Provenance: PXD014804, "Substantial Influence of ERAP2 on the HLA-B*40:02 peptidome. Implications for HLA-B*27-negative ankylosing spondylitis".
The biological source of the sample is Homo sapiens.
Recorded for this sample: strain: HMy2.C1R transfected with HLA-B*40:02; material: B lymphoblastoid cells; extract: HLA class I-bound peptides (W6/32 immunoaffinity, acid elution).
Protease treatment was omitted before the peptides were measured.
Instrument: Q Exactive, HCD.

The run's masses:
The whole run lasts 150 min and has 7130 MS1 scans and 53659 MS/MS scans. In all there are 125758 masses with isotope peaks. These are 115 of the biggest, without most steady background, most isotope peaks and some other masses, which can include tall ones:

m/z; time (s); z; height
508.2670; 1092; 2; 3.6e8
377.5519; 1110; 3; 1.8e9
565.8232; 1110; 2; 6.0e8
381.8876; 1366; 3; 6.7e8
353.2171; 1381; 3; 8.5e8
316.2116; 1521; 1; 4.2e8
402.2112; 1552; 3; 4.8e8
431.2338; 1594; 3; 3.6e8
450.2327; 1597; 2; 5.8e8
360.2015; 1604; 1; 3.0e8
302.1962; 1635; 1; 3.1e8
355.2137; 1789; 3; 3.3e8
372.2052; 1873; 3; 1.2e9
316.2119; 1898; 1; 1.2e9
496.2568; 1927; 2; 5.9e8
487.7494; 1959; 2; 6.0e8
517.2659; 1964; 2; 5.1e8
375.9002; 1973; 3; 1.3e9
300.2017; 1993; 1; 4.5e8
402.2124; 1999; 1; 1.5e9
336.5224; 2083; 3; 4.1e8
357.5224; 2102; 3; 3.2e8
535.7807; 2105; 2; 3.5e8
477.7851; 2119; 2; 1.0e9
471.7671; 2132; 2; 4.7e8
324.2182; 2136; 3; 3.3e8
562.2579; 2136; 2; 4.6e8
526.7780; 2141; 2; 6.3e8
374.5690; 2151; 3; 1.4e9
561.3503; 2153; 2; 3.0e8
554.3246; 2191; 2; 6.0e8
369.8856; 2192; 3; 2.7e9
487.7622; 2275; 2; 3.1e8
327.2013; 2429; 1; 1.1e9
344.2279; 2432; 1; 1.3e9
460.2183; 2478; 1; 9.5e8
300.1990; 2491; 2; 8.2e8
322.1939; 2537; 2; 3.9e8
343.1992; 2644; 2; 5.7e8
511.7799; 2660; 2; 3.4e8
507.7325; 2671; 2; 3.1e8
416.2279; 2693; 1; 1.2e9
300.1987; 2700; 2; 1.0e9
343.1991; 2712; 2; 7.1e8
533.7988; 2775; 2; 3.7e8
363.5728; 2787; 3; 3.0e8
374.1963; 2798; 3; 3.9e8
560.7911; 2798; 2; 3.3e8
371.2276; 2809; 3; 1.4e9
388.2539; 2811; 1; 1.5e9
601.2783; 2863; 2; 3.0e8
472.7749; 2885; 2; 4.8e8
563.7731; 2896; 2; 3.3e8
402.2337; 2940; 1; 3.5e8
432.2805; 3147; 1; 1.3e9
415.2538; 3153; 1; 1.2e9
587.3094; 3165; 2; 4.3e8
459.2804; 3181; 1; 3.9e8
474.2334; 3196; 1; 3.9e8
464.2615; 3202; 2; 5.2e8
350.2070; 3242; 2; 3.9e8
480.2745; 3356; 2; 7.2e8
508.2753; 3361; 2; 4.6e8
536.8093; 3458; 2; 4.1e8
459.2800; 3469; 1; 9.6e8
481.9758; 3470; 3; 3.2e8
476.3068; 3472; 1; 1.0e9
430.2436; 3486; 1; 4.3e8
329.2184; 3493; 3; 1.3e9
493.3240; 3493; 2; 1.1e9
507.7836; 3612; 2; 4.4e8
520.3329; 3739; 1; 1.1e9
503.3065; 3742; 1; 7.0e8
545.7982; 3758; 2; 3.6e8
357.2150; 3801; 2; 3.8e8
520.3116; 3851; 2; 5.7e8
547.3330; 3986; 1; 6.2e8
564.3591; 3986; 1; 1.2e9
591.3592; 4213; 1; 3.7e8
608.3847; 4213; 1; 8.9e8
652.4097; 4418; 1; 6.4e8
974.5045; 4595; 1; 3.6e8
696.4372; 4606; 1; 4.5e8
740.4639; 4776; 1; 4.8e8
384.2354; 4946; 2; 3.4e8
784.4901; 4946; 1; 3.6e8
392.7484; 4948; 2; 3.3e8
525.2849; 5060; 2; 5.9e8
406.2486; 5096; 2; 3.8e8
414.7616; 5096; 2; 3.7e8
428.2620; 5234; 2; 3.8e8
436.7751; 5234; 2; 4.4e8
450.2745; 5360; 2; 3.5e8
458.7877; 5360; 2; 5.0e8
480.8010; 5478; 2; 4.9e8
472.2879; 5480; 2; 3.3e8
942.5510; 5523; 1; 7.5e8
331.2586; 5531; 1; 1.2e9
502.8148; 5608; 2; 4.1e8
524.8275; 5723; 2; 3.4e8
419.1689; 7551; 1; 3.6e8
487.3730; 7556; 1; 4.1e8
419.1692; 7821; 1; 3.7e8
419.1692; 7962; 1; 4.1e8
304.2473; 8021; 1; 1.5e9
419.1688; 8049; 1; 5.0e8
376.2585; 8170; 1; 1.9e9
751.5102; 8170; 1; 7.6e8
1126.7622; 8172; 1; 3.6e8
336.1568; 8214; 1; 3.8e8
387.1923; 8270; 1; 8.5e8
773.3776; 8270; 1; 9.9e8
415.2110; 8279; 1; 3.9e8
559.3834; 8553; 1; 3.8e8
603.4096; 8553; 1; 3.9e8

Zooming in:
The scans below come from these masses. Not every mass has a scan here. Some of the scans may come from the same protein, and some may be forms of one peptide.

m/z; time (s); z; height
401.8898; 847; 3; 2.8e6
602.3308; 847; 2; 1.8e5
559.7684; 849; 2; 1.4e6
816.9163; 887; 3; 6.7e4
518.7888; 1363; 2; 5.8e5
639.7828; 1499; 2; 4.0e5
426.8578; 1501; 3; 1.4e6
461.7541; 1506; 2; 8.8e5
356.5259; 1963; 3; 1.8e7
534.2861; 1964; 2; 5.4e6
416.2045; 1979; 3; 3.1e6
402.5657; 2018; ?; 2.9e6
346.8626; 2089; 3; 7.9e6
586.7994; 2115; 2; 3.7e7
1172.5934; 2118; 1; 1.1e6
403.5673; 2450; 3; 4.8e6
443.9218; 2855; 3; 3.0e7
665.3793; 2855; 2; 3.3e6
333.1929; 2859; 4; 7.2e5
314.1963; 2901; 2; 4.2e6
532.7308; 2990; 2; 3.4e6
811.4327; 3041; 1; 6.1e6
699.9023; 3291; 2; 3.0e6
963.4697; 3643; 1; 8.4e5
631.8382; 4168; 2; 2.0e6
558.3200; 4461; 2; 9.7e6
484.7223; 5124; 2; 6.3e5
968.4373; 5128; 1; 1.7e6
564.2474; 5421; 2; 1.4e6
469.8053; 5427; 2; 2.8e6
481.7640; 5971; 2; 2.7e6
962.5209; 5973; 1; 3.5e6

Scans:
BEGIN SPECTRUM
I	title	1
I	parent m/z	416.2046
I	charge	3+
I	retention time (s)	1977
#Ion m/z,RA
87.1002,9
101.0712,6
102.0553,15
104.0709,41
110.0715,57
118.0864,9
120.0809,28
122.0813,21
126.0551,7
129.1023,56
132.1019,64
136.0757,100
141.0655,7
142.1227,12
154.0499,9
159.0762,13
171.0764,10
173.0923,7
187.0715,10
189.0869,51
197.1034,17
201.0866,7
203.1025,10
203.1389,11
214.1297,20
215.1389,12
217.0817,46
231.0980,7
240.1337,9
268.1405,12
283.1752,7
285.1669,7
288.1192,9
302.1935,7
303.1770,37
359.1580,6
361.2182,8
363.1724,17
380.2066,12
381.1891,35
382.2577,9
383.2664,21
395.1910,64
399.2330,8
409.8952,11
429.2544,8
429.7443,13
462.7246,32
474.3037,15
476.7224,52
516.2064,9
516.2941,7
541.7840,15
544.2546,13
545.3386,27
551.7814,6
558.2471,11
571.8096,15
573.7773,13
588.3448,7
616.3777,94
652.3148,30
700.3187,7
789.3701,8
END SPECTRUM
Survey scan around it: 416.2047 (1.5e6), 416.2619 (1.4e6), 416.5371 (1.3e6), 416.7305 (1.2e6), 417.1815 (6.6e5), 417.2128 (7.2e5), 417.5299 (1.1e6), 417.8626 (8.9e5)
Peaks accounted for: 132.10 = y1, 231.10 = b2, 652.31 = b5, 789.37 = b6, 395.19 = b6^2, 476.72 = b7^2, 203.10 = a2, 101.07 = imm(Q), 102.06 = imm(E), 110.07 = imm(H), 136.08 = imm(Y)
Candidates, best first:
1) TERQHHYYL	secure
Protein: Nuclear pore complex protein Nup214 (NUP214, P35658)

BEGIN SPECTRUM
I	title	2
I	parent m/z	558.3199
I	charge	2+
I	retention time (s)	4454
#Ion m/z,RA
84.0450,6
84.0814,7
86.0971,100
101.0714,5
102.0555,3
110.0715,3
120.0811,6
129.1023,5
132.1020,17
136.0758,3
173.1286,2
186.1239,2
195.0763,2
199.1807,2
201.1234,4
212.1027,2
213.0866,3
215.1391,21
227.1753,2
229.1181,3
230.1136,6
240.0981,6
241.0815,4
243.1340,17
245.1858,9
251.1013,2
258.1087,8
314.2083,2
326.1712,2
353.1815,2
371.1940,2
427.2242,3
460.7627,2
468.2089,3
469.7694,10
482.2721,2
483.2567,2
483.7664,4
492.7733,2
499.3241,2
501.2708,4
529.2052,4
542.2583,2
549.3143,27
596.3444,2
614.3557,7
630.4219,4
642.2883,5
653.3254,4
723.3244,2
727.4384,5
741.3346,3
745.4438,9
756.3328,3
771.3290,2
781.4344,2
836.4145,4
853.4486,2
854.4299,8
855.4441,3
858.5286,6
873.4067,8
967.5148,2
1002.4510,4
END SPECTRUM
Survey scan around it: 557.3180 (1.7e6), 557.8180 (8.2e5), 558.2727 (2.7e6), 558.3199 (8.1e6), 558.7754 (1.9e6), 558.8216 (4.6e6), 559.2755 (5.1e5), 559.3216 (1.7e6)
Peaks accounted for: 132.10 = y1, 245.19 = y2, 630.42 = y6, 745.44 = y7, 858.53 = y8, 258.11 = b2, 371.19 = b3, 492.77 = b9^2, 227.18 = y2-H2O, 727.44 = y7-H2O, 240.10 = b2-H2O, 241.08 = b2-NH3, 353.18 = b3-H2O, 468.21 = b4-H2O, 653.33 = b6-H2O, 741.33 = b7-NH3, 853.45 = b8-H2O, 854.43 = b8-NH3, 427.22 = b8-H2O^2, 967.51 = b9-NH3, 483.77 = b9-H2O^2, 101.07 = a1, 230.11 = a2, 549.31 = precursor-H2O^2, 173.13 = internal SL-CO, 186.12 = internal GK, 201.12 = internal SL, 215.14 = internal EI-CO, 229.12 = internal ID, 243.13 = internal EI, 314.21 = internal SLL, 84.05 = imm(E-H2O), 84.08 = imm(K-NH3), 86.10 = imm(L/I), 102.06 = imm(E)
Candidates, best first:
1) QEIDGKSLLL	secure
Protein: Sterile alpha motif domain-containing protein 1 (SAMD1, Q6SPF0) (or a close relative)

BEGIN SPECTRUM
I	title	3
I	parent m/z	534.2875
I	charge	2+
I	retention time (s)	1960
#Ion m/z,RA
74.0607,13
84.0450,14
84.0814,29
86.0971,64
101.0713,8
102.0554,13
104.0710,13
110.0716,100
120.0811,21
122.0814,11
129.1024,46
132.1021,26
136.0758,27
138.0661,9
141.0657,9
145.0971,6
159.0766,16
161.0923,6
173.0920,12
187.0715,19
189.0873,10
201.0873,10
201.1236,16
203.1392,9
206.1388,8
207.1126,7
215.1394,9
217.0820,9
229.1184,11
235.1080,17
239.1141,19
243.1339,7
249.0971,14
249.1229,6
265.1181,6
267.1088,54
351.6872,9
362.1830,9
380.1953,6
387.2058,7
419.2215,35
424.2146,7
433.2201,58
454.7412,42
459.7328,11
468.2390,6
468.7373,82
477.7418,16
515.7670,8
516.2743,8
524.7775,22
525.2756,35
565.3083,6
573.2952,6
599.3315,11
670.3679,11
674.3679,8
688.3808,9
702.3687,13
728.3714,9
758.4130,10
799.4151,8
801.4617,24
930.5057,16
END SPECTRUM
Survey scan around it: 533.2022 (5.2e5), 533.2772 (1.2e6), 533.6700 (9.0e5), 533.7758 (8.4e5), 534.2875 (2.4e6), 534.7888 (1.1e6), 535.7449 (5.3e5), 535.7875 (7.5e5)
Peaks accounted for: 132.10 = y1, 203.14 = y2, 688.38 = y6, 801.46 = y7, 930.51 = y8, 267.11 = b2, 380.20 = b3, 565.31 = b5, 702.37 = b6, 351.69 = b6^2, 433.22 = b7^2, 468.74 = b8^2, 249.10 = b2-H2O, 362.18 = b3-H2O, 424.21 = b7-H2O^2, 459.73 = b8-H2O^2, 239.11 = a2, 525.28 = precursor-H2O^2, 207.11 = internal YA-CO, 215.14 = internal EL-CO, 235.11 = internal YA, 243.13 = internal EL, 84.05 = imm(E-H2O), 84.08 = imm(K-NH3), 86.10 = imm(L/I), 102.06 = imm(E), 110.07 = imm(H), 136.08 = imm(Y)
Candidates, best first:
1) HELKGHYAI	secure
Protein: E3 ubiquitin-protein ligase RNF216 (RNF216, Q9NWF9)

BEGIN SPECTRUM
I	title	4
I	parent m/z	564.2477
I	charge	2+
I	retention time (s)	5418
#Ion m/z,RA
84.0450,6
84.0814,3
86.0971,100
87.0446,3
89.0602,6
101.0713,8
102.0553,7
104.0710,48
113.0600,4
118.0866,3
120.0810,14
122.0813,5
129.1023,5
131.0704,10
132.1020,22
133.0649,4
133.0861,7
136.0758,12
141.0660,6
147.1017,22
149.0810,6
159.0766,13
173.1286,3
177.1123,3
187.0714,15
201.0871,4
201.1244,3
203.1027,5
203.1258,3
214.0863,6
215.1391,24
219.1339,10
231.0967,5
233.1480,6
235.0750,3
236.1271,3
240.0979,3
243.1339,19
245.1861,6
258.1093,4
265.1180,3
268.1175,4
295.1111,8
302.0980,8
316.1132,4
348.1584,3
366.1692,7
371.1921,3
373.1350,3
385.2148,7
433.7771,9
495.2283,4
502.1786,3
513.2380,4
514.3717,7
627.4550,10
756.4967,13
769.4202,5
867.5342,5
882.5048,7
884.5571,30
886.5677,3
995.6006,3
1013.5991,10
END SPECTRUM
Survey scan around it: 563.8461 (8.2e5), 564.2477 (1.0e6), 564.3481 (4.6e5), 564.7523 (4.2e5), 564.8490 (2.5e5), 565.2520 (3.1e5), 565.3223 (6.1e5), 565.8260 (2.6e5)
Peaks accounted for: 132.10 = y1, 219.13 = y2, 366.17 = y3, 513.24 = y4, 187.07 = b2, 302.10 = b3, 373.14 = b4, 502.18 = b5, 201.12 = y2-H2O, 348.16 = y3-H2O, 495.23 = y4-H2O, 159.08 = a2, 316.11 = internal EDA, 84.05 = imm(E-H2O), 86.10 = imm(L/I), 102.06 = imm(E), 120.08 = imm(F)
Candidates, best first:
1) GEDAELFM[+15.9949]SL	secure
Protein: Dedicator of cytokinesis protein 2 (DOCK2, Q92608)
Further peaks fit a co-eluting peptide: IEQEIRILL/2 at m/z 563.85, with 243.13 = b2, 245.19 = y2, 371.19 = b3, 514.37 = y4, 627.46 = y5, 756.50 = y6, 769.42 = b6, 882.50 = b7, 884.56 = y7, 1013.60 = y8

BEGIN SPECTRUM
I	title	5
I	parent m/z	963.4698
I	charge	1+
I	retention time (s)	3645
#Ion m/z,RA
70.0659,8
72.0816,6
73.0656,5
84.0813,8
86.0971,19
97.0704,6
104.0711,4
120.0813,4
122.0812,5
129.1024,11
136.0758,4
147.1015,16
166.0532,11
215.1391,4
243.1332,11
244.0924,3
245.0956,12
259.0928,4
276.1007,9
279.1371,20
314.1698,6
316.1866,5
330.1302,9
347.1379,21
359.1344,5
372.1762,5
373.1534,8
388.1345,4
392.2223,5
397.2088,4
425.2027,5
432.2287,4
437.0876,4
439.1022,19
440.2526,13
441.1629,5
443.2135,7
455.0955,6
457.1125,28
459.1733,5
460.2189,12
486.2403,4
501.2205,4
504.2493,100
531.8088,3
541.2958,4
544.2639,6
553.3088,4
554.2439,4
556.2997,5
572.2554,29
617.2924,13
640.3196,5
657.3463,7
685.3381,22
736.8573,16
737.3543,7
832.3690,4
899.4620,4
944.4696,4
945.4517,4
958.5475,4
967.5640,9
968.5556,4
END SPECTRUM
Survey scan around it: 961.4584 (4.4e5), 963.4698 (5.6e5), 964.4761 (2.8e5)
Peaks accounted for: 166.05 = y1, 279.14 = y2, 392.22 = y3, 243.13 = b2, 372.18 = b3, 501.22 = b4, 572.26 = b5, 685.34 = b6, 832.37 = y7-H2O, 554.24 = b5-H2O, 215.14 = a2, 544.26 = a5, 657.35 = a6, 945.45 = precursor-H2O, 314.17 = internal EAI, 330.13 = internal EEA, 388.13 = internal EEE, 443.21 = internal EEAI, 459.17 = internal EEEA, 86.10 = imm(L/I)
Candidates, best first:
1) LEEEAIIM[+15.9949]	secure
Protein: NADH dehydrogenase [ubiquinone] 1 alpha subcomplex subunit 13 (NDUFA13, Q9P0J0)

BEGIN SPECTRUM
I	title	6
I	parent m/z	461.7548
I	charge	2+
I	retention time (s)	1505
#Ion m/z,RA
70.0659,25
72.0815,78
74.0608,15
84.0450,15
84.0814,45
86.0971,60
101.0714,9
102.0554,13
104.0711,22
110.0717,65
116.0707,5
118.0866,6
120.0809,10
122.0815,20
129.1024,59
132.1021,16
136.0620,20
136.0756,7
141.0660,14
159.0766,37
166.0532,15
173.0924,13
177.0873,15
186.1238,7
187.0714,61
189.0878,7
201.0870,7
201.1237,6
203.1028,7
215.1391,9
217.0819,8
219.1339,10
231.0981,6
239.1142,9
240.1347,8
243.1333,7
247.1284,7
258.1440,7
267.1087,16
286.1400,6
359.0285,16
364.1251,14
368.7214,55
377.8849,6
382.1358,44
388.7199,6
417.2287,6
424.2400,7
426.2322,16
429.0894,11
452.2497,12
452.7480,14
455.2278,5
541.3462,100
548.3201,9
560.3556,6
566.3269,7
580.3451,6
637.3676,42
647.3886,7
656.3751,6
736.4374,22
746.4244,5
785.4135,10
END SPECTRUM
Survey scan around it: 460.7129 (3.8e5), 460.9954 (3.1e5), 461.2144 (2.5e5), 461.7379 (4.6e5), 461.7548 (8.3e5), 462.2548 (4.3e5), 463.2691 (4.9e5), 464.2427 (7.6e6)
Peaks accounted for: 177.09 = y2, 452.25 = y4, 580.35 = y5, 637.37 = y6, 736.44 = y7, 368.72 = y7^2, 187.07 = b2, 286.14 = b3, 746.42 = b7, 417.23 = b8^2, 424.24 = y8-H2O^2, 159.08 = a2, 258.14 = a3, 452.75 = precursor-H2O^2, 72.08 = imm(V), 84.05 = imm(E-H2O), 84.08 = imm(K-NH3), 102.06 = imm(E), 120.08 = imm(F)
Candidates, best first:
1) GEVGKKFSA	secure
Protein: TBC1 domain family member 9B (TBC1D9B, Q66K14)

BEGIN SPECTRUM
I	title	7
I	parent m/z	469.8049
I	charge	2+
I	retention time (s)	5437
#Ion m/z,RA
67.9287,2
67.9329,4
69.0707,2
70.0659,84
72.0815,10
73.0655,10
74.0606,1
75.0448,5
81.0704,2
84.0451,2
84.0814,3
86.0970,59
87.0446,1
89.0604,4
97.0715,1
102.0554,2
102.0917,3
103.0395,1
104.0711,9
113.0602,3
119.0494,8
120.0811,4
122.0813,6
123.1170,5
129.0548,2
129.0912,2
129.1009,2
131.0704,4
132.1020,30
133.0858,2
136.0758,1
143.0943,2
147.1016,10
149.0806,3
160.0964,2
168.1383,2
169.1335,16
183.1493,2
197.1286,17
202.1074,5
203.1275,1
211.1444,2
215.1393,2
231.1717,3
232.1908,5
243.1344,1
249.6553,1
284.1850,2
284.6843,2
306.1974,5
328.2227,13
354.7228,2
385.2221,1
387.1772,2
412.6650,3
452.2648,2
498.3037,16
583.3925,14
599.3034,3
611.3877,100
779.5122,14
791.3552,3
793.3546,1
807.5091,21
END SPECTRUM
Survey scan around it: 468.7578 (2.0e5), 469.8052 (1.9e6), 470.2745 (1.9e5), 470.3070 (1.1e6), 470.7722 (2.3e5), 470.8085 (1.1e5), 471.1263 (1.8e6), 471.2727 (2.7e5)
Peaks accounted for: 132.10 = y1, 231.17 = y2, 328.22 = y3, 385.22 = b3, 498.30 = b4, 249.66 = b4^2, 611.39 = b5, 306.20 = b5^2, 354.72 = b6^2, 807.51 = b7, 583.39 = a5, 779.51 = a7, 169.13 = internal PV-CO, 183.15 = internal IP-CO, 197.13 = internal PV, 211.14 = internal IP, 70.07 = imm(P), 72.08 = imm(V), 86.10 = imm(L/I)
Candidates, best first:
1) LDRIIPVL	uncertain
2) RDILLPVI	outside chance

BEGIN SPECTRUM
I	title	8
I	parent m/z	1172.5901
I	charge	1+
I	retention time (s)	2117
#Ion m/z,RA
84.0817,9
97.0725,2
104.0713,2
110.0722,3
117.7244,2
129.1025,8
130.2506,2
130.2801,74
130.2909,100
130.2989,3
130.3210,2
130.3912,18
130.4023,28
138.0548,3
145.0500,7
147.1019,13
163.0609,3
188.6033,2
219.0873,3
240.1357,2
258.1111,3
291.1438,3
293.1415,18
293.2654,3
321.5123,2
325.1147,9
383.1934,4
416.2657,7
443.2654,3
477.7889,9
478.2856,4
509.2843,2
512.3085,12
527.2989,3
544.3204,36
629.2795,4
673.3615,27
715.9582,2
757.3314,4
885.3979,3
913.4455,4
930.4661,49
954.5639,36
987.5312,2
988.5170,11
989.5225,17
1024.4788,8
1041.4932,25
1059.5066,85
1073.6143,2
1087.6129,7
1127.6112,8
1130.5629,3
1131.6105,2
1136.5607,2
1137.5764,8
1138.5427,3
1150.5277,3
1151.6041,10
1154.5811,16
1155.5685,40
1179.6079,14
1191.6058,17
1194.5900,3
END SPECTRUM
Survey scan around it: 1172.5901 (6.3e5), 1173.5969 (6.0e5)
Peaks accounted for: 416.27 = y3, 544.32 = y4, 673.36 = y5, 930.47 = y7, 1059.51 = y8, 629.28 = b5, 757.33 = b6, 885.40 = b7, 1041.49 = b8, 527.30 = y4-NH3, 913.45 = y7-NH3, 1024.48 = b8-NH3, 1154.58 = precursor-H2O, 1155.57 = precursor-NH3
Candidates, best first:
1) LEQEEQQRL	secure
Protein: Mitochondrial import inner membrane translocase subunit TIM50 (TIMM50, Q3ZCQ8)

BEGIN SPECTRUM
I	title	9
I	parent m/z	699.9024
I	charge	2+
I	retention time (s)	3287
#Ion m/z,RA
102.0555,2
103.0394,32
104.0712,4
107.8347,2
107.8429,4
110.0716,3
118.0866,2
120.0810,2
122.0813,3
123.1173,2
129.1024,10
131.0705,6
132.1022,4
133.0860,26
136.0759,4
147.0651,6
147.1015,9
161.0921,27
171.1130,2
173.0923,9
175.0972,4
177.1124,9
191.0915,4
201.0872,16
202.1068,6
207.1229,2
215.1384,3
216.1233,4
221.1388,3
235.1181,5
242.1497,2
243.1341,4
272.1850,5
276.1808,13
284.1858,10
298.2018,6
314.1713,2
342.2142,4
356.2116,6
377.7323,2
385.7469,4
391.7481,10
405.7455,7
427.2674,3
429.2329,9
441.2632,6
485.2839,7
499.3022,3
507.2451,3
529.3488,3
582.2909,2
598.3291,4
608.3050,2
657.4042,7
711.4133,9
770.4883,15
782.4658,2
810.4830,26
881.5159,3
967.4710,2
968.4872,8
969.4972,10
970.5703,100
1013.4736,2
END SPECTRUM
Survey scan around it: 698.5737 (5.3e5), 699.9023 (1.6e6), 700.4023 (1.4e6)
Peaks accounted for: no ion series assigned
Candidates, best first: unknown

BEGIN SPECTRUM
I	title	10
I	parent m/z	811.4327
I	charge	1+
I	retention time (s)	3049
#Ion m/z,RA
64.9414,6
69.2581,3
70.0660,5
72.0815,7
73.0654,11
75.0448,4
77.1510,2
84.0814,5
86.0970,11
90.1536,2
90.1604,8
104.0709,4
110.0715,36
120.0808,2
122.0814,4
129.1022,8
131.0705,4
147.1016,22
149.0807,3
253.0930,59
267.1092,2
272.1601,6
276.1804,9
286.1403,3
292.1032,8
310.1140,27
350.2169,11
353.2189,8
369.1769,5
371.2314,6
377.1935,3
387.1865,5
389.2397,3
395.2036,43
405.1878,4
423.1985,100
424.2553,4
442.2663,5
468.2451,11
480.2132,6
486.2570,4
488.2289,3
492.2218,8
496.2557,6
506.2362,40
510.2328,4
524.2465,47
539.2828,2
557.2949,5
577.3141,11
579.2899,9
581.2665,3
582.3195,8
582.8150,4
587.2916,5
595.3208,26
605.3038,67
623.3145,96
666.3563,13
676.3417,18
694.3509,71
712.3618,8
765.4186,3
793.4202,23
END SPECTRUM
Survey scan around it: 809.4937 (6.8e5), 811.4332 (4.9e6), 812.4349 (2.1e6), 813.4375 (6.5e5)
Peaks accounted for: 389.24 = y4, 253.09 = b2, 310.11 = b3, 423.20 = b4, 524.25 = b5, 623.31 = b6, 694.35 = b7, 371.23 = y4-H2O, 405.19 = b4-H2O, 506.24 = b5-H2O, 605.30 = b6-H2O, 676.34 = b7-H2O, 395.20 = a4, 595.32 = a6, 666.36 = a7, 793.42 = precursor-H2O, 272.16 = internal GIT, 286.14 = internal DGI, 387.19 = internal DGIT, 72.08 = imm(V), 86.10 = imm(L/I), 110.07 = imm(H)
Candidates, best first:
1) HDGITVAV	secure
Protein: Ragulator complex protein LAMTOR5 (LAMTOR5, O43504)

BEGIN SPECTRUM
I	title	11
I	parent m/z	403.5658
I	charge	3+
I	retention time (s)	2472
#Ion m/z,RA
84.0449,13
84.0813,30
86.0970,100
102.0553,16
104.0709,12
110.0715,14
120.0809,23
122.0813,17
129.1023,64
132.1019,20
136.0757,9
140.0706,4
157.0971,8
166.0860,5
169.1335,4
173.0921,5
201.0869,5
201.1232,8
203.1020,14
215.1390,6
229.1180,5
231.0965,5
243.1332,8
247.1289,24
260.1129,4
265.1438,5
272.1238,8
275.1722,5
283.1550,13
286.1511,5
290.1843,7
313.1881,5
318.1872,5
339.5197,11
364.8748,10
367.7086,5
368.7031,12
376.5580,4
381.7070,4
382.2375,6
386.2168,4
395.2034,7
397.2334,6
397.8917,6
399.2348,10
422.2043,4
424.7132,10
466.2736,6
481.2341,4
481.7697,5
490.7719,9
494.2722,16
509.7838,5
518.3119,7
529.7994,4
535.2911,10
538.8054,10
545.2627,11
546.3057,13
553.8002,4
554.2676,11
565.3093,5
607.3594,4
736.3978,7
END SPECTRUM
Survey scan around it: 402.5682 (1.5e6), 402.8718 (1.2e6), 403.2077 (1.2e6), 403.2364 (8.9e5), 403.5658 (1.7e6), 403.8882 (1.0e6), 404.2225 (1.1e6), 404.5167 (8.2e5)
Peaks accounted for: 422.20 = y3, 535.29 = y4, 286.15 = b2, 399.23 = b3, 546.31 = b4, 265.14 = b4-NH3^2, 518.31 = a4, 397.89 = precursor-NH3^3, 84.04 = imm(E-H2O), 84.08 = imm(K-NH3), 86.10 = imm(L/I), 102.06 = imm(E), 120.08 = imm(F)
Candidates, best first:
1) RELFKLKQM[+15.9949]	secure
Protein: ATP synthase peripheral stalk subunit F6, mitochondrial (ATP5PF, P18859)

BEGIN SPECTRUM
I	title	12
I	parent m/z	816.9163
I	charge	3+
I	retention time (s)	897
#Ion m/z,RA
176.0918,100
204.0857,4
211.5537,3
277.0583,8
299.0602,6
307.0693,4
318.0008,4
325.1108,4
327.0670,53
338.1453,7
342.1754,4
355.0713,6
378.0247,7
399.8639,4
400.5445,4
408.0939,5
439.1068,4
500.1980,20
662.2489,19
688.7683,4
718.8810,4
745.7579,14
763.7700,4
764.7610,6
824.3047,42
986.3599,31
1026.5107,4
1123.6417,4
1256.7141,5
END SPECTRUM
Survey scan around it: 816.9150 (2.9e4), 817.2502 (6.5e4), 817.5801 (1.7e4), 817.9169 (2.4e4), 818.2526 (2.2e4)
Peaks accounted for: no ion series assigned
Candidates, best first: no peptide assigned

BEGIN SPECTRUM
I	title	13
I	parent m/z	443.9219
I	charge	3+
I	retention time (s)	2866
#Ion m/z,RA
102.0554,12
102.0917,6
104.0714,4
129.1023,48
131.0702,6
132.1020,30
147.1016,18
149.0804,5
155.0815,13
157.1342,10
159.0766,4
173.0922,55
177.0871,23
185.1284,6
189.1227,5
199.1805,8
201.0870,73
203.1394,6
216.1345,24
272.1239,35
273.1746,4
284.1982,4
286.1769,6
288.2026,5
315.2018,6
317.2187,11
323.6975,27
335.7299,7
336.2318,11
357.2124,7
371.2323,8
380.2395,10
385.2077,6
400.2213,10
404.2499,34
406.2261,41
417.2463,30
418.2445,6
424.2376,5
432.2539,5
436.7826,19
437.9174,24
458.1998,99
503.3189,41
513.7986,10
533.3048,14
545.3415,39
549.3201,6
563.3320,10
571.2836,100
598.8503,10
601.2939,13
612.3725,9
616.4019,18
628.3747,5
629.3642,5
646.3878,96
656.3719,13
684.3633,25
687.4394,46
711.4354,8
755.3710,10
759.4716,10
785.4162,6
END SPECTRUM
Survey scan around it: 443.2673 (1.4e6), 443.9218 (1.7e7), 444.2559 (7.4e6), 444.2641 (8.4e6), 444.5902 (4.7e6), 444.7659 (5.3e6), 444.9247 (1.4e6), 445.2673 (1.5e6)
Peaks accounted for: 132.10 = y1, 288.20 = y2, 417.25 = y3, 545.34 = y4, 273.17 = y4^2, 646.39 = y5, 323.70 = y5^2, 759.47 = y6, 380.24 = y6^2, 436.78 = y7^2, 458.20 = b4, 571.28 = b5, 684.36 = b6, 785.42 = b7, 400.22 = y3-NH3, 628.37 = y5-H2O, 629.36 = y5-NH3, 371.23 = y6-H2O^2, 513.80 = y9-H2O^2, 656.37 = a6, 437.92 = precursor-H2O^3, 102.06 = imm(E)
Candidates, best first:
1) REGDLLTKERL	secure
Protein: Cytoplasmic FMR1-interacting protein 1 (CYFIP1, Q7L576) (or a close relative)

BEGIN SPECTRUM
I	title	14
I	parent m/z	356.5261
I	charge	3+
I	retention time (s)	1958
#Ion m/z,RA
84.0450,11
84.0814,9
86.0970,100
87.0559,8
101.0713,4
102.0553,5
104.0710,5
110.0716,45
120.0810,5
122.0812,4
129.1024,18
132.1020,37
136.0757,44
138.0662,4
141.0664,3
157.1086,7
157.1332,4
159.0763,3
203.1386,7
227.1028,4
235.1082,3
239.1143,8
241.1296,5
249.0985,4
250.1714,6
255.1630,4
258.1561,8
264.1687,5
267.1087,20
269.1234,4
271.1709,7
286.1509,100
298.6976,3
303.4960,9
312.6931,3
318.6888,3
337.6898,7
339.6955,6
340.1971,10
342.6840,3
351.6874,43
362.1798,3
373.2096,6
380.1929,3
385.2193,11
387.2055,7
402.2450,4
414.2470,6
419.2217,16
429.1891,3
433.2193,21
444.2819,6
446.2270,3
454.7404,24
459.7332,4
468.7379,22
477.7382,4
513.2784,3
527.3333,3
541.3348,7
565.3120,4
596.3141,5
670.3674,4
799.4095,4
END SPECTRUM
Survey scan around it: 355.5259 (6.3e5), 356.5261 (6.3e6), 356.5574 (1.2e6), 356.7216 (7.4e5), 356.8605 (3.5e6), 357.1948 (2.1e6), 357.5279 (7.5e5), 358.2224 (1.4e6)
Same neutral mass as scan 3, in a different charge state and at about the same time. The peaks in common include that scan's b2, b3, b5, b6^2, b7^2, b8^2, y1 and y2.
Peaks accounted for: 132.10 = y1, 203.14 = y2, 267.11 = b2, 380.19 = b3, 565.31 = b5, 351.69 = b6^2, 433.22 = b7^2, 468.74 = b8^2, 249.10 = b2-H2O, 362.18 = b3-H2O, 342.68 = b6-H2O^2, 459.73 = b8-H2O^2, 239.11 = a2, 235.11 = internal YA, 429.19 = internal GHYA, 84.05 = imm(E-H2O), 84.08 = imm(K-NH3), 86.10 = imm(L/I), 102.06 = imm(E), 110.07 = imm(H), 136.08 = imm(Y)
Candidates, best first:
1) HELKGHYAI	secure
Protein: E3 ubiquitin-protein ligase RNF216 (RNF216, Q9NWF9)

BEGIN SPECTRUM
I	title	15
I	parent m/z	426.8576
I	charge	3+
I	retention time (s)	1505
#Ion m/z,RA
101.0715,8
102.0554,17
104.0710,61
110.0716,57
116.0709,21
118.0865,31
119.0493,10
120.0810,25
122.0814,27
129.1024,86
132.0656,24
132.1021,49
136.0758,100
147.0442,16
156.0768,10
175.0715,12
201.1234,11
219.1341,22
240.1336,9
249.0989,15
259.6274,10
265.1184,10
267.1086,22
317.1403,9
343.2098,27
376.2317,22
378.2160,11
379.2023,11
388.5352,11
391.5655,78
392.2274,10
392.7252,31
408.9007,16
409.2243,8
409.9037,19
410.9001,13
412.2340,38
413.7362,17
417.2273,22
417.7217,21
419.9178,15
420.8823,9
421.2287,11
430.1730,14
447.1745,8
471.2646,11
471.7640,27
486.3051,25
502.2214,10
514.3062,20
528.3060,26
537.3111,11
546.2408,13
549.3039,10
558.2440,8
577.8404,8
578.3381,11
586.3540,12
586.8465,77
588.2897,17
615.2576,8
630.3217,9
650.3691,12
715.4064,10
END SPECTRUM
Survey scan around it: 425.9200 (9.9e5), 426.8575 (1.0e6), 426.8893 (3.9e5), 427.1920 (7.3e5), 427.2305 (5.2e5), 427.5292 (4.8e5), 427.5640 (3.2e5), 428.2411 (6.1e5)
Peaks accounted for: 132.10 = y1, 219.13 = y2, 430.17 = b3, 615.26 = b5, 201.12 = y2-H2O, 265.12 = a2, 102.06 = imm(E), 110.07 = imm(H), 136.08 = imm(Y)
Candidates, best first:
1) YEHANDDKSSL	secure
Protein: Pyridoxal-dependent decarboxylase domain-containing protein 1 (PDXDC1, Q6P996)

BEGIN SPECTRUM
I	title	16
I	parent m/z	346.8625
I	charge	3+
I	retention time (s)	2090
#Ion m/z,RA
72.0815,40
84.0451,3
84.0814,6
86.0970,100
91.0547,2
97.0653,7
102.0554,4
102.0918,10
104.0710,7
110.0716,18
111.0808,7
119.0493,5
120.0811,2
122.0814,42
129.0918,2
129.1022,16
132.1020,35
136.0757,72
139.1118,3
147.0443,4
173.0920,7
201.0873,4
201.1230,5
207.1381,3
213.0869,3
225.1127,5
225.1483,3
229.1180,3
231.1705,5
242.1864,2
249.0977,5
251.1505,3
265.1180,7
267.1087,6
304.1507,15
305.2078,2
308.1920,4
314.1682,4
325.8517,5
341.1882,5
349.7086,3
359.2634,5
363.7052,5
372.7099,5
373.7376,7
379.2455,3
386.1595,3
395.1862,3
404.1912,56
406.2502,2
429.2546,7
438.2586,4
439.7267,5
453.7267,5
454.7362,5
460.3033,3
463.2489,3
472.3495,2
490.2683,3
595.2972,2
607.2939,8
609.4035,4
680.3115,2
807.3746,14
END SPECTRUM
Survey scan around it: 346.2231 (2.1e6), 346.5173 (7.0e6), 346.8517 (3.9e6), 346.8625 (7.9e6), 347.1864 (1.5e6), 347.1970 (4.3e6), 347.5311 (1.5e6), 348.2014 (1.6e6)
Peaks accounted for: 132.10 = y1, 231.17 = y2, 359.26 = y3, 472.35 = y4, 609.40 = y5, 305.21 = y5^2, 373.74 = y6^2, 438.26 = y7^2, 680.31 = b5, 429.25 = y7-H2O^2, 265.12 = a2, 341.19 = precursor-NH3^3, 242.19 = internal IK, 249.10 = internal EH-H2O, 251.15 = internal HI, 267.11 = internal EH, 379.25 = internal HIK, 72.08 = imm(V), 84.05 = imm(E-H2O), 84.08 = imm(K-NH3), 86.10 = imm(L/I), 102.06 = imm(E), 110.07 = imm(H), 136.08 = imm(Y)
Candidates, best first:
1) YEHHIKVL	secure
Protein: Sterile alpha motif domain-containing protein 1 (SAMD1, Q6SPF0)

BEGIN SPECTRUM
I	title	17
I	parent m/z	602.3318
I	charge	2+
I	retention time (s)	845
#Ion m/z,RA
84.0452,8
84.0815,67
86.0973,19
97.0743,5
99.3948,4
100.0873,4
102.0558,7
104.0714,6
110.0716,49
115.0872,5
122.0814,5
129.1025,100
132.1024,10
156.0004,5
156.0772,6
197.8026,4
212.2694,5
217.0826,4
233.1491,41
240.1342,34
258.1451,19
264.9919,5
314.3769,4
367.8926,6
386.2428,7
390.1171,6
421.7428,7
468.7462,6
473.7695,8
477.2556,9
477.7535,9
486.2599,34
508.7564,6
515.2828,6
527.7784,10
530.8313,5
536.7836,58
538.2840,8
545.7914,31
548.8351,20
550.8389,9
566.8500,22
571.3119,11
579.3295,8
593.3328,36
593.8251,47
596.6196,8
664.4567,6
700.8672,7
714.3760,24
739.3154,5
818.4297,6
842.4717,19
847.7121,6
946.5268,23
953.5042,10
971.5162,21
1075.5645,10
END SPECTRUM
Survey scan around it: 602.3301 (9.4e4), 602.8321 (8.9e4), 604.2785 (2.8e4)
Peaks accounted for: 132.10 = y1, 233.15 = y2, 818.43 = y7, 946.53 = y8, 473.77 = y8^2, 1075.56 = y9, 538.28 = y9^2, 258.15 = b2, 386.24 = b3, 515.28 = b4, 714.38 = b6, 842.47 = b7, 421.74 = b7^2, 971.52 = b8, 486.26 = b8^2, 536.78 = b9^2, 240.13 = b2-H2O, 953.50 = b8-H2O, 477.26 = b8-H2O^2, 477.75 = b8-NH3^2, 527.78 = b9-H2O^2, 593.33 = precursor-H2O^2, 593.83 = precursor-NH3^2, 84.05 = imm(E-H2O), 84.08 = imm(K-NH3), 86.10 = imm(L/I), 102.06 = imm(E)
Candidates, best first:
1) KEKEAQKETI	secure
Protein: TBC1 domain family member 9B (TBC1D9B, Q66K14)

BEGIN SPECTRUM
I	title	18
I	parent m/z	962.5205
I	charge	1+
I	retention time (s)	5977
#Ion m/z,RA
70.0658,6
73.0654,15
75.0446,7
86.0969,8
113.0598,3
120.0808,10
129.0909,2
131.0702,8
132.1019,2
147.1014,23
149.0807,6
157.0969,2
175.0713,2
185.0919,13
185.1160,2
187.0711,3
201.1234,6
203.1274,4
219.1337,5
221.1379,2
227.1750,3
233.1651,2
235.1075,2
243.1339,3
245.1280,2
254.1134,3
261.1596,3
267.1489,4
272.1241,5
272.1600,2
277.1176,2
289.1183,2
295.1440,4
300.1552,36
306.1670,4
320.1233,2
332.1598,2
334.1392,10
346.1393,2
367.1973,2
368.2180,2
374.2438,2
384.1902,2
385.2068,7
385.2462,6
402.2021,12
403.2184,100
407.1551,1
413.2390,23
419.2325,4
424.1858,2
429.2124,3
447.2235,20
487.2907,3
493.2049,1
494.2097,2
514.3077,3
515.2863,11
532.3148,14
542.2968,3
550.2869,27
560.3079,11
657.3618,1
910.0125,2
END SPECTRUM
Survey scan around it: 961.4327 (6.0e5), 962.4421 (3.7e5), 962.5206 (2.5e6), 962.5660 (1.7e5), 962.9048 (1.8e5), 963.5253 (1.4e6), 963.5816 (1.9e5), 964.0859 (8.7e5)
Peaks accounted for: 132.10 = y1, 219.13 = y2, 306.17 = y3, 403.22 = y4, 550.29 = y5, 187.07 = b2, 300.16 = b3, 413.24 = b4, 560.31 = b5, 657.36 = b6, 201.12 = y2-H2O, 385.21 = y4-H2O, 542.30 = b5-H2O, 272.16 = a3, 385.25 = a4, 532.31 = a5, 157.10 = internal PS-CO, 175.07 = internal SS, 185.09 = internal PS, 227.18 = internal LL, 233.17 = internal LF-CO, 243.13 = internal EL, 245.13 = internal FP, 254.11 = internal PSS-H2O, 261.16 = internal LF, 272.12 = internal PSS, 332.16 = internal FPS, 374.24 = internal LLF, 70.07 = imm(P), 86.10 = imm(L/I), 120.08 = imm(F)
Candidates, best first:
1) GELLFPSSL	secure
Protein: Nuclear pore complex protein Nup214 (NUP214, P35658)

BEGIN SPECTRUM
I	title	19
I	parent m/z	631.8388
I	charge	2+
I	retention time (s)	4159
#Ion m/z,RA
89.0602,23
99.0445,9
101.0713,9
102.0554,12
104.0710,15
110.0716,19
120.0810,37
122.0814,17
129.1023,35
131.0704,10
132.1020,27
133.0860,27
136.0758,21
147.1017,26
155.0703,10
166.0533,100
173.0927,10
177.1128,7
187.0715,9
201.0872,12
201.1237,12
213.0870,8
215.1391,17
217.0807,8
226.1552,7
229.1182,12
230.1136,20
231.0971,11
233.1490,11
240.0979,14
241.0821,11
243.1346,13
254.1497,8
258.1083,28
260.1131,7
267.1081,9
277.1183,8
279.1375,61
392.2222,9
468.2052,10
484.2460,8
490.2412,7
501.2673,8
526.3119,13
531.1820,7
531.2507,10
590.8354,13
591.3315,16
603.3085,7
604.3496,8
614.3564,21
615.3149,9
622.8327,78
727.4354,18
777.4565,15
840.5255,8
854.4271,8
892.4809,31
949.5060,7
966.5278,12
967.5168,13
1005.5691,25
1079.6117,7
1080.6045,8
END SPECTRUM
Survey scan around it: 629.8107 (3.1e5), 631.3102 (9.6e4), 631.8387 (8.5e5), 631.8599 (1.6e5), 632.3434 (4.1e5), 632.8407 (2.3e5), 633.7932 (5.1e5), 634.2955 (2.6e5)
Relative to scan 2, this peptide measures about 147.04 Da heavier. Recurring here: scan 2's b2. Moved by the same mass: that scan's y1 to 279.14 (y2 here), y2 to 392.22 (y3 here), y6 to 777.46 (y7 here), y7 to 892.48 (y8 here), y8 to 1005.57 (y9 here).
Peaks accounted for: 166.05 = y1, 279.14 = y2, 392.22 = y3, 777.46 = y7, 892.48 = y8, 1005.57 = y9, 258.11 = b2, 215.14 = y2-CH4SO, 240.10 = b2-H2O, 241.08 = b2-NH3, 468.21 = b4-H2O, 854.43 = b8-NH3, 966.53 = b9-H2O, 967.52 = b9-NH3, 1079.61 = b10-H2O, 1080.60 = b10-NH3, 101.07 = a1, 230.11 = a2, 622.83 = precursor-H2O^2, 201.12 = internal SL, 229.12 = internal ID, 243.13 = internal EI, 102.06 = imm(E)
Candidates, best first:
1) QEIDGKSLLLM[+15.9949]	secure
Protein: Sterile alpha motif domain-containing protein 1 (SAMD1, Q6SPF0) (or a close relative)

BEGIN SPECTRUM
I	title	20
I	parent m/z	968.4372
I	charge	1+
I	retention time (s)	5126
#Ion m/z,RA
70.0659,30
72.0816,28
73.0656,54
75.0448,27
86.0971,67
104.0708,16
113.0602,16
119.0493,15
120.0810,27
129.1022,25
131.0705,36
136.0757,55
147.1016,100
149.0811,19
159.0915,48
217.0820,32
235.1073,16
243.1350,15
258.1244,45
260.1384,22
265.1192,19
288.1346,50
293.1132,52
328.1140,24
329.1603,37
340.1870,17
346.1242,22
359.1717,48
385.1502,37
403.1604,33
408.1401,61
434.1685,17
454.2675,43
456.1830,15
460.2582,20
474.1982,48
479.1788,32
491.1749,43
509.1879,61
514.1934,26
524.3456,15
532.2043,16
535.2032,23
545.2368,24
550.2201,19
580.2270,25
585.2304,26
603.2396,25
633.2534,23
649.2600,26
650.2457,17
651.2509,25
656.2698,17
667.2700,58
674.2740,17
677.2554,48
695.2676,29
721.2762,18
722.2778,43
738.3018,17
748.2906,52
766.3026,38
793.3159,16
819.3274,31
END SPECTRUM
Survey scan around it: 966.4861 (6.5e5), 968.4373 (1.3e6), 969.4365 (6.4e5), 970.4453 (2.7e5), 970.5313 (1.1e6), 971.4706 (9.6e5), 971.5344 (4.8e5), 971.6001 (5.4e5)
Peaks accounted for: 460.26 = y4, 293.11 = b2, 408.14 = b3, 509.19 = b4, 695.27 = b5, 766.30 = b6, 491.17 = b4-H2O, 677.26 = b5-H2O, 748.29 = b6-H2O, 819.33 = b7-H2O, 265.12 = a2, 667.27 = a5, 328.11 = internal EDT-H2O, 329.16 = internal WAA, 346.12 = internal EDT, 359.17 = internal TWA, 385.15 = internal DTW-H2O, 403.16 = internal DTW, 474.20 = internal DTWA, 532.20 = internal EDTW, 86.10 = imm(L/I), 136.08 = imm(Y), 159.09 = imm(W)
Candidates, best first:
1) YEDTWAAL	secure
Protein: Dysbindin (DTNBP1, Q96EV8)

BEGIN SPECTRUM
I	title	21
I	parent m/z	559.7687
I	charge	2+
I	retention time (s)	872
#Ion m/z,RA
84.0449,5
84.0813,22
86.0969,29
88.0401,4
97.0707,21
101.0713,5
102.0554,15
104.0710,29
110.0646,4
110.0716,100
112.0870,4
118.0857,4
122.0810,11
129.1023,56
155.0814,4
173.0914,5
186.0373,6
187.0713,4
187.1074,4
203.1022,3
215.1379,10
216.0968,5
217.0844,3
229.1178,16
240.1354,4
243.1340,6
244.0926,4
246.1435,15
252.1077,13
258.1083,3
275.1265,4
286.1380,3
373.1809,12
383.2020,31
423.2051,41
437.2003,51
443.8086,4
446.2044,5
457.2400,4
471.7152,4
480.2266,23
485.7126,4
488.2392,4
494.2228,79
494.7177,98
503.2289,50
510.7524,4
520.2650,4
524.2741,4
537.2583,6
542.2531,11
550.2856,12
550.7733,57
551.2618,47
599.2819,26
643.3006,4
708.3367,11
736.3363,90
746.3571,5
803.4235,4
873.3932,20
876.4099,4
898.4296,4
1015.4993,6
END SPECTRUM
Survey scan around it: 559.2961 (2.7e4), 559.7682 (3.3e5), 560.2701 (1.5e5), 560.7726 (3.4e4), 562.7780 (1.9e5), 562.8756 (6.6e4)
Peaks accounted for: 246.14 = y2, 383.20 = y3, 520.27 = y4, 746.36 = y6, 217.08 = b2, 373.18 = b3, 599.28 = b5, 736.34 = b6, 873.39 = b7, 437.20 = b7^2, 494.22 = b8^2, 229.12 = y2-NH3, 503.23 = y4-NH3, 485.71 = b8-NH3^2, 708.34 = a6, 550.77 = precursor-H2O^2, 551.26 = precursor-NH3^2, 252.11 = internal HN, 275.13 = internal HH, 84.04 = imm(E-H2O), 86.10 = imm(L/I), 102.06 = imm(E), 110.07 = imm(H), 112.09 = imm(R-NH3)
Candidates, best first:
1) SERPEHHNL	secure
Protein: Zinc finger SWIM domain-containing protein 8 (ZSWIM8, A7E2V4)

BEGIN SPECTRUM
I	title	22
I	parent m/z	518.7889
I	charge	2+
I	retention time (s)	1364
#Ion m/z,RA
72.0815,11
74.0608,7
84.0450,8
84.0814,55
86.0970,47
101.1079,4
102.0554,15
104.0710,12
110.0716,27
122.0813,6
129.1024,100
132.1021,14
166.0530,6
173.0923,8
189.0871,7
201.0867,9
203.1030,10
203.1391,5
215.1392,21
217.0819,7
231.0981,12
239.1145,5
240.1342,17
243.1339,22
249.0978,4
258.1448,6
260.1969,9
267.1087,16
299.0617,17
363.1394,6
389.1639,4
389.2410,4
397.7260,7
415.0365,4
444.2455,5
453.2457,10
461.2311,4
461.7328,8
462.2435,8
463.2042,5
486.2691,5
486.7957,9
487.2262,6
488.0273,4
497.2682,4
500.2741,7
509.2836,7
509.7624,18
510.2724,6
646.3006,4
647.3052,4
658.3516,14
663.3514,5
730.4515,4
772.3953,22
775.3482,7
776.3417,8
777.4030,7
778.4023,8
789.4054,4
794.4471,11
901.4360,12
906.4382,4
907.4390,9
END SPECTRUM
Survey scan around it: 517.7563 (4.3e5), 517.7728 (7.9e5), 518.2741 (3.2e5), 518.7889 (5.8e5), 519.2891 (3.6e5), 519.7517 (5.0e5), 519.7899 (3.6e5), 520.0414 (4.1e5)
Peaks accounted for: 132.10 = y1, 203.14 = y2, 794.45 = y7, 397.73 = y7^2, 462.24 = y8^2, 243.13 = b2, 453.25 = b8^2, 730.45 = y7-CH4SO, 215.14 = a2, 510.27 = precursor-NH3^2, 74.06 = imm(T), 84.05 = imm(E-H2O), 84.08 = imm(K-NH3), 86.10 = imm(L/I), 101.11 = imm(K), 102.06 = imm(E)
Candidates, best first:
1) LETSKM[+15.9949]KAL	probable
Protein: Melanoma-associated antigen E1 (MAGEE1, Q9HCI5)

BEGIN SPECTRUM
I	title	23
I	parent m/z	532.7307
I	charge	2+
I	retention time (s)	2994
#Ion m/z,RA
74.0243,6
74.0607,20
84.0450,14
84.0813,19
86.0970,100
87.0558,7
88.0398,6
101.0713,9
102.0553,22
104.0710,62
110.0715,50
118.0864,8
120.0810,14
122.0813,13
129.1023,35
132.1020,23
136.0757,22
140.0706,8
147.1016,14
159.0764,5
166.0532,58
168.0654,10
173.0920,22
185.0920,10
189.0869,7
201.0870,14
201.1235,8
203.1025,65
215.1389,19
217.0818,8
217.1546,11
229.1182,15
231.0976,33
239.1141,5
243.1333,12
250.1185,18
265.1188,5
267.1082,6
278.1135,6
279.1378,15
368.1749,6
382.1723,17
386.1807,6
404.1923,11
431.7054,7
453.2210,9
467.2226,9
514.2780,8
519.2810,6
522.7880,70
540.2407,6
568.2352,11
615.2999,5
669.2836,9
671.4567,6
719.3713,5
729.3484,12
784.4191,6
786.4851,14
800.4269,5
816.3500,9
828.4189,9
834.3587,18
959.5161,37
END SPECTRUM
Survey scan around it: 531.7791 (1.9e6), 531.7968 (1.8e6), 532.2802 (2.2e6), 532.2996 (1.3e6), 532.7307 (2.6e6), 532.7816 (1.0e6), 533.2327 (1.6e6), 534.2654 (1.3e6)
Peaks accounted for: 404.19 = y3, 834.36 = y7, 231.10 = b2, 386.18 = y3-H2O, 816.35 = y7-H2O, 74.06 = a1, 203.10 = a2, 467.22 = internal DLHT, 84.05 = imm(E-H2O), 86.10 = imm(L/I), 88.04 = imm(D), 102.06 = imm(E), 110.07 = imm(H), 120.08 = imm(F)
Candidates, best first:
1) TESDDLHTF	probable
Protein: Nuclear pore complex protein Nup214 (NUP214, P35658)

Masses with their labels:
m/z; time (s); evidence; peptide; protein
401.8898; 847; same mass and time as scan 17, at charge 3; KEKEAQKETI; TBC1D9B
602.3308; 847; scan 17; KEKEAQKETI; TBC1D9B
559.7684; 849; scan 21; SERPEHHNL; ZSWIM8
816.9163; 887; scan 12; unassigned; -
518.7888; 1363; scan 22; LETSKM[+15.9949]KAL; MAGEE1
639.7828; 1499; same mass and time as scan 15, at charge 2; YEHANDDKSSL; PDXDC1
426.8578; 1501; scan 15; YEHANDDKSSL; PDXDC1
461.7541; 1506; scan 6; GEVGKKFSA; TBC1D9B
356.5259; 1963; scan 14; HELKGHYAI; RNF216
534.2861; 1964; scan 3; HELKGHYAI; RNF216
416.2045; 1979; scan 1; TERQHHYYL; NUP214
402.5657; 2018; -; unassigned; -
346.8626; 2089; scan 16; YEHHIKVL; SAMD1
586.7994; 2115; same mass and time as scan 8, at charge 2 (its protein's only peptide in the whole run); LEQEEQQRL; TIMM50 (rests on one peptide)
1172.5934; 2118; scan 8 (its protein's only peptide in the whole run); LEQEEQQRL; TIMM50 (rests on one peptide)
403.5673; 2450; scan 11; RELFKLKQM[+15.9949]; ATP5PF
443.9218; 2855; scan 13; REGDLLTKERL; CYFIP1 (or a close relative)
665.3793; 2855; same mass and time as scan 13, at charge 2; REGDLLTKERL; CYFIP1 (or a close relative)
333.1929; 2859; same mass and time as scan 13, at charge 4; REGDLLTKERL; CYFIP1 (or a close relative)
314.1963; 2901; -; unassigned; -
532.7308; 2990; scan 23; TESDDLHTF; NUP214
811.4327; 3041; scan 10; HDGITVAV; LAMTOR5
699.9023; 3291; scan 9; unassigned; -
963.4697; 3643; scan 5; LEEEAIIM[+15.9949]; NDUFA13
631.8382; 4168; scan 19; QEIDGKSLLLM[+15.9949]; SAMD1 (or a close relative)
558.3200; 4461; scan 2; QEIDGKSLLL; SAMD1 (or a close relative)
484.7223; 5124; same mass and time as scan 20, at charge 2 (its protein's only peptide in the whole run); YEDTWAAL; DTNBP1 (rests on one peptide)
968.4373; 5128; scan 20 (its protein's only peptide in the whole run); YEDTWAAL; DTNBP1 (rests on one peptide)
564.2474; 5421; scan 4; GEDAELFM[+15.9949]SL; DOCK2
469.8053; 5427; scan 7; LDRIIPVL (uncertain); -
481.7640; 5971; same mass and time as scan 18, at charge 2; GELLFPSSL; NUP214
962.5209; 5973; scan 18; GELLFPSSL; NUP214

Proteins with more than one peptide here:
- Scans 1, 18 and 23: 3 peptides of Nuclear pore complex protein Nup214 (NUP214, P35658). These scans cover residues 299-307, 742-750 and 1318-1326 of its 2090 residues.
- Scans 2, 16 and 19: 3 peptides of Sterile alpha motif domain-containing protein 1 (SAMD1, Q6SPF0). These scans cover residues 486-496 and 516-523 of its 538 residues. 2 of the peptides could also come from a close relative.
- Scans 6 and 17: 2 peptides of TBC1 domain family member 9B (TBC1D9B, Q66K14). These scans cover residues 1007-1016 and 1062-1070 of its 1250 residues.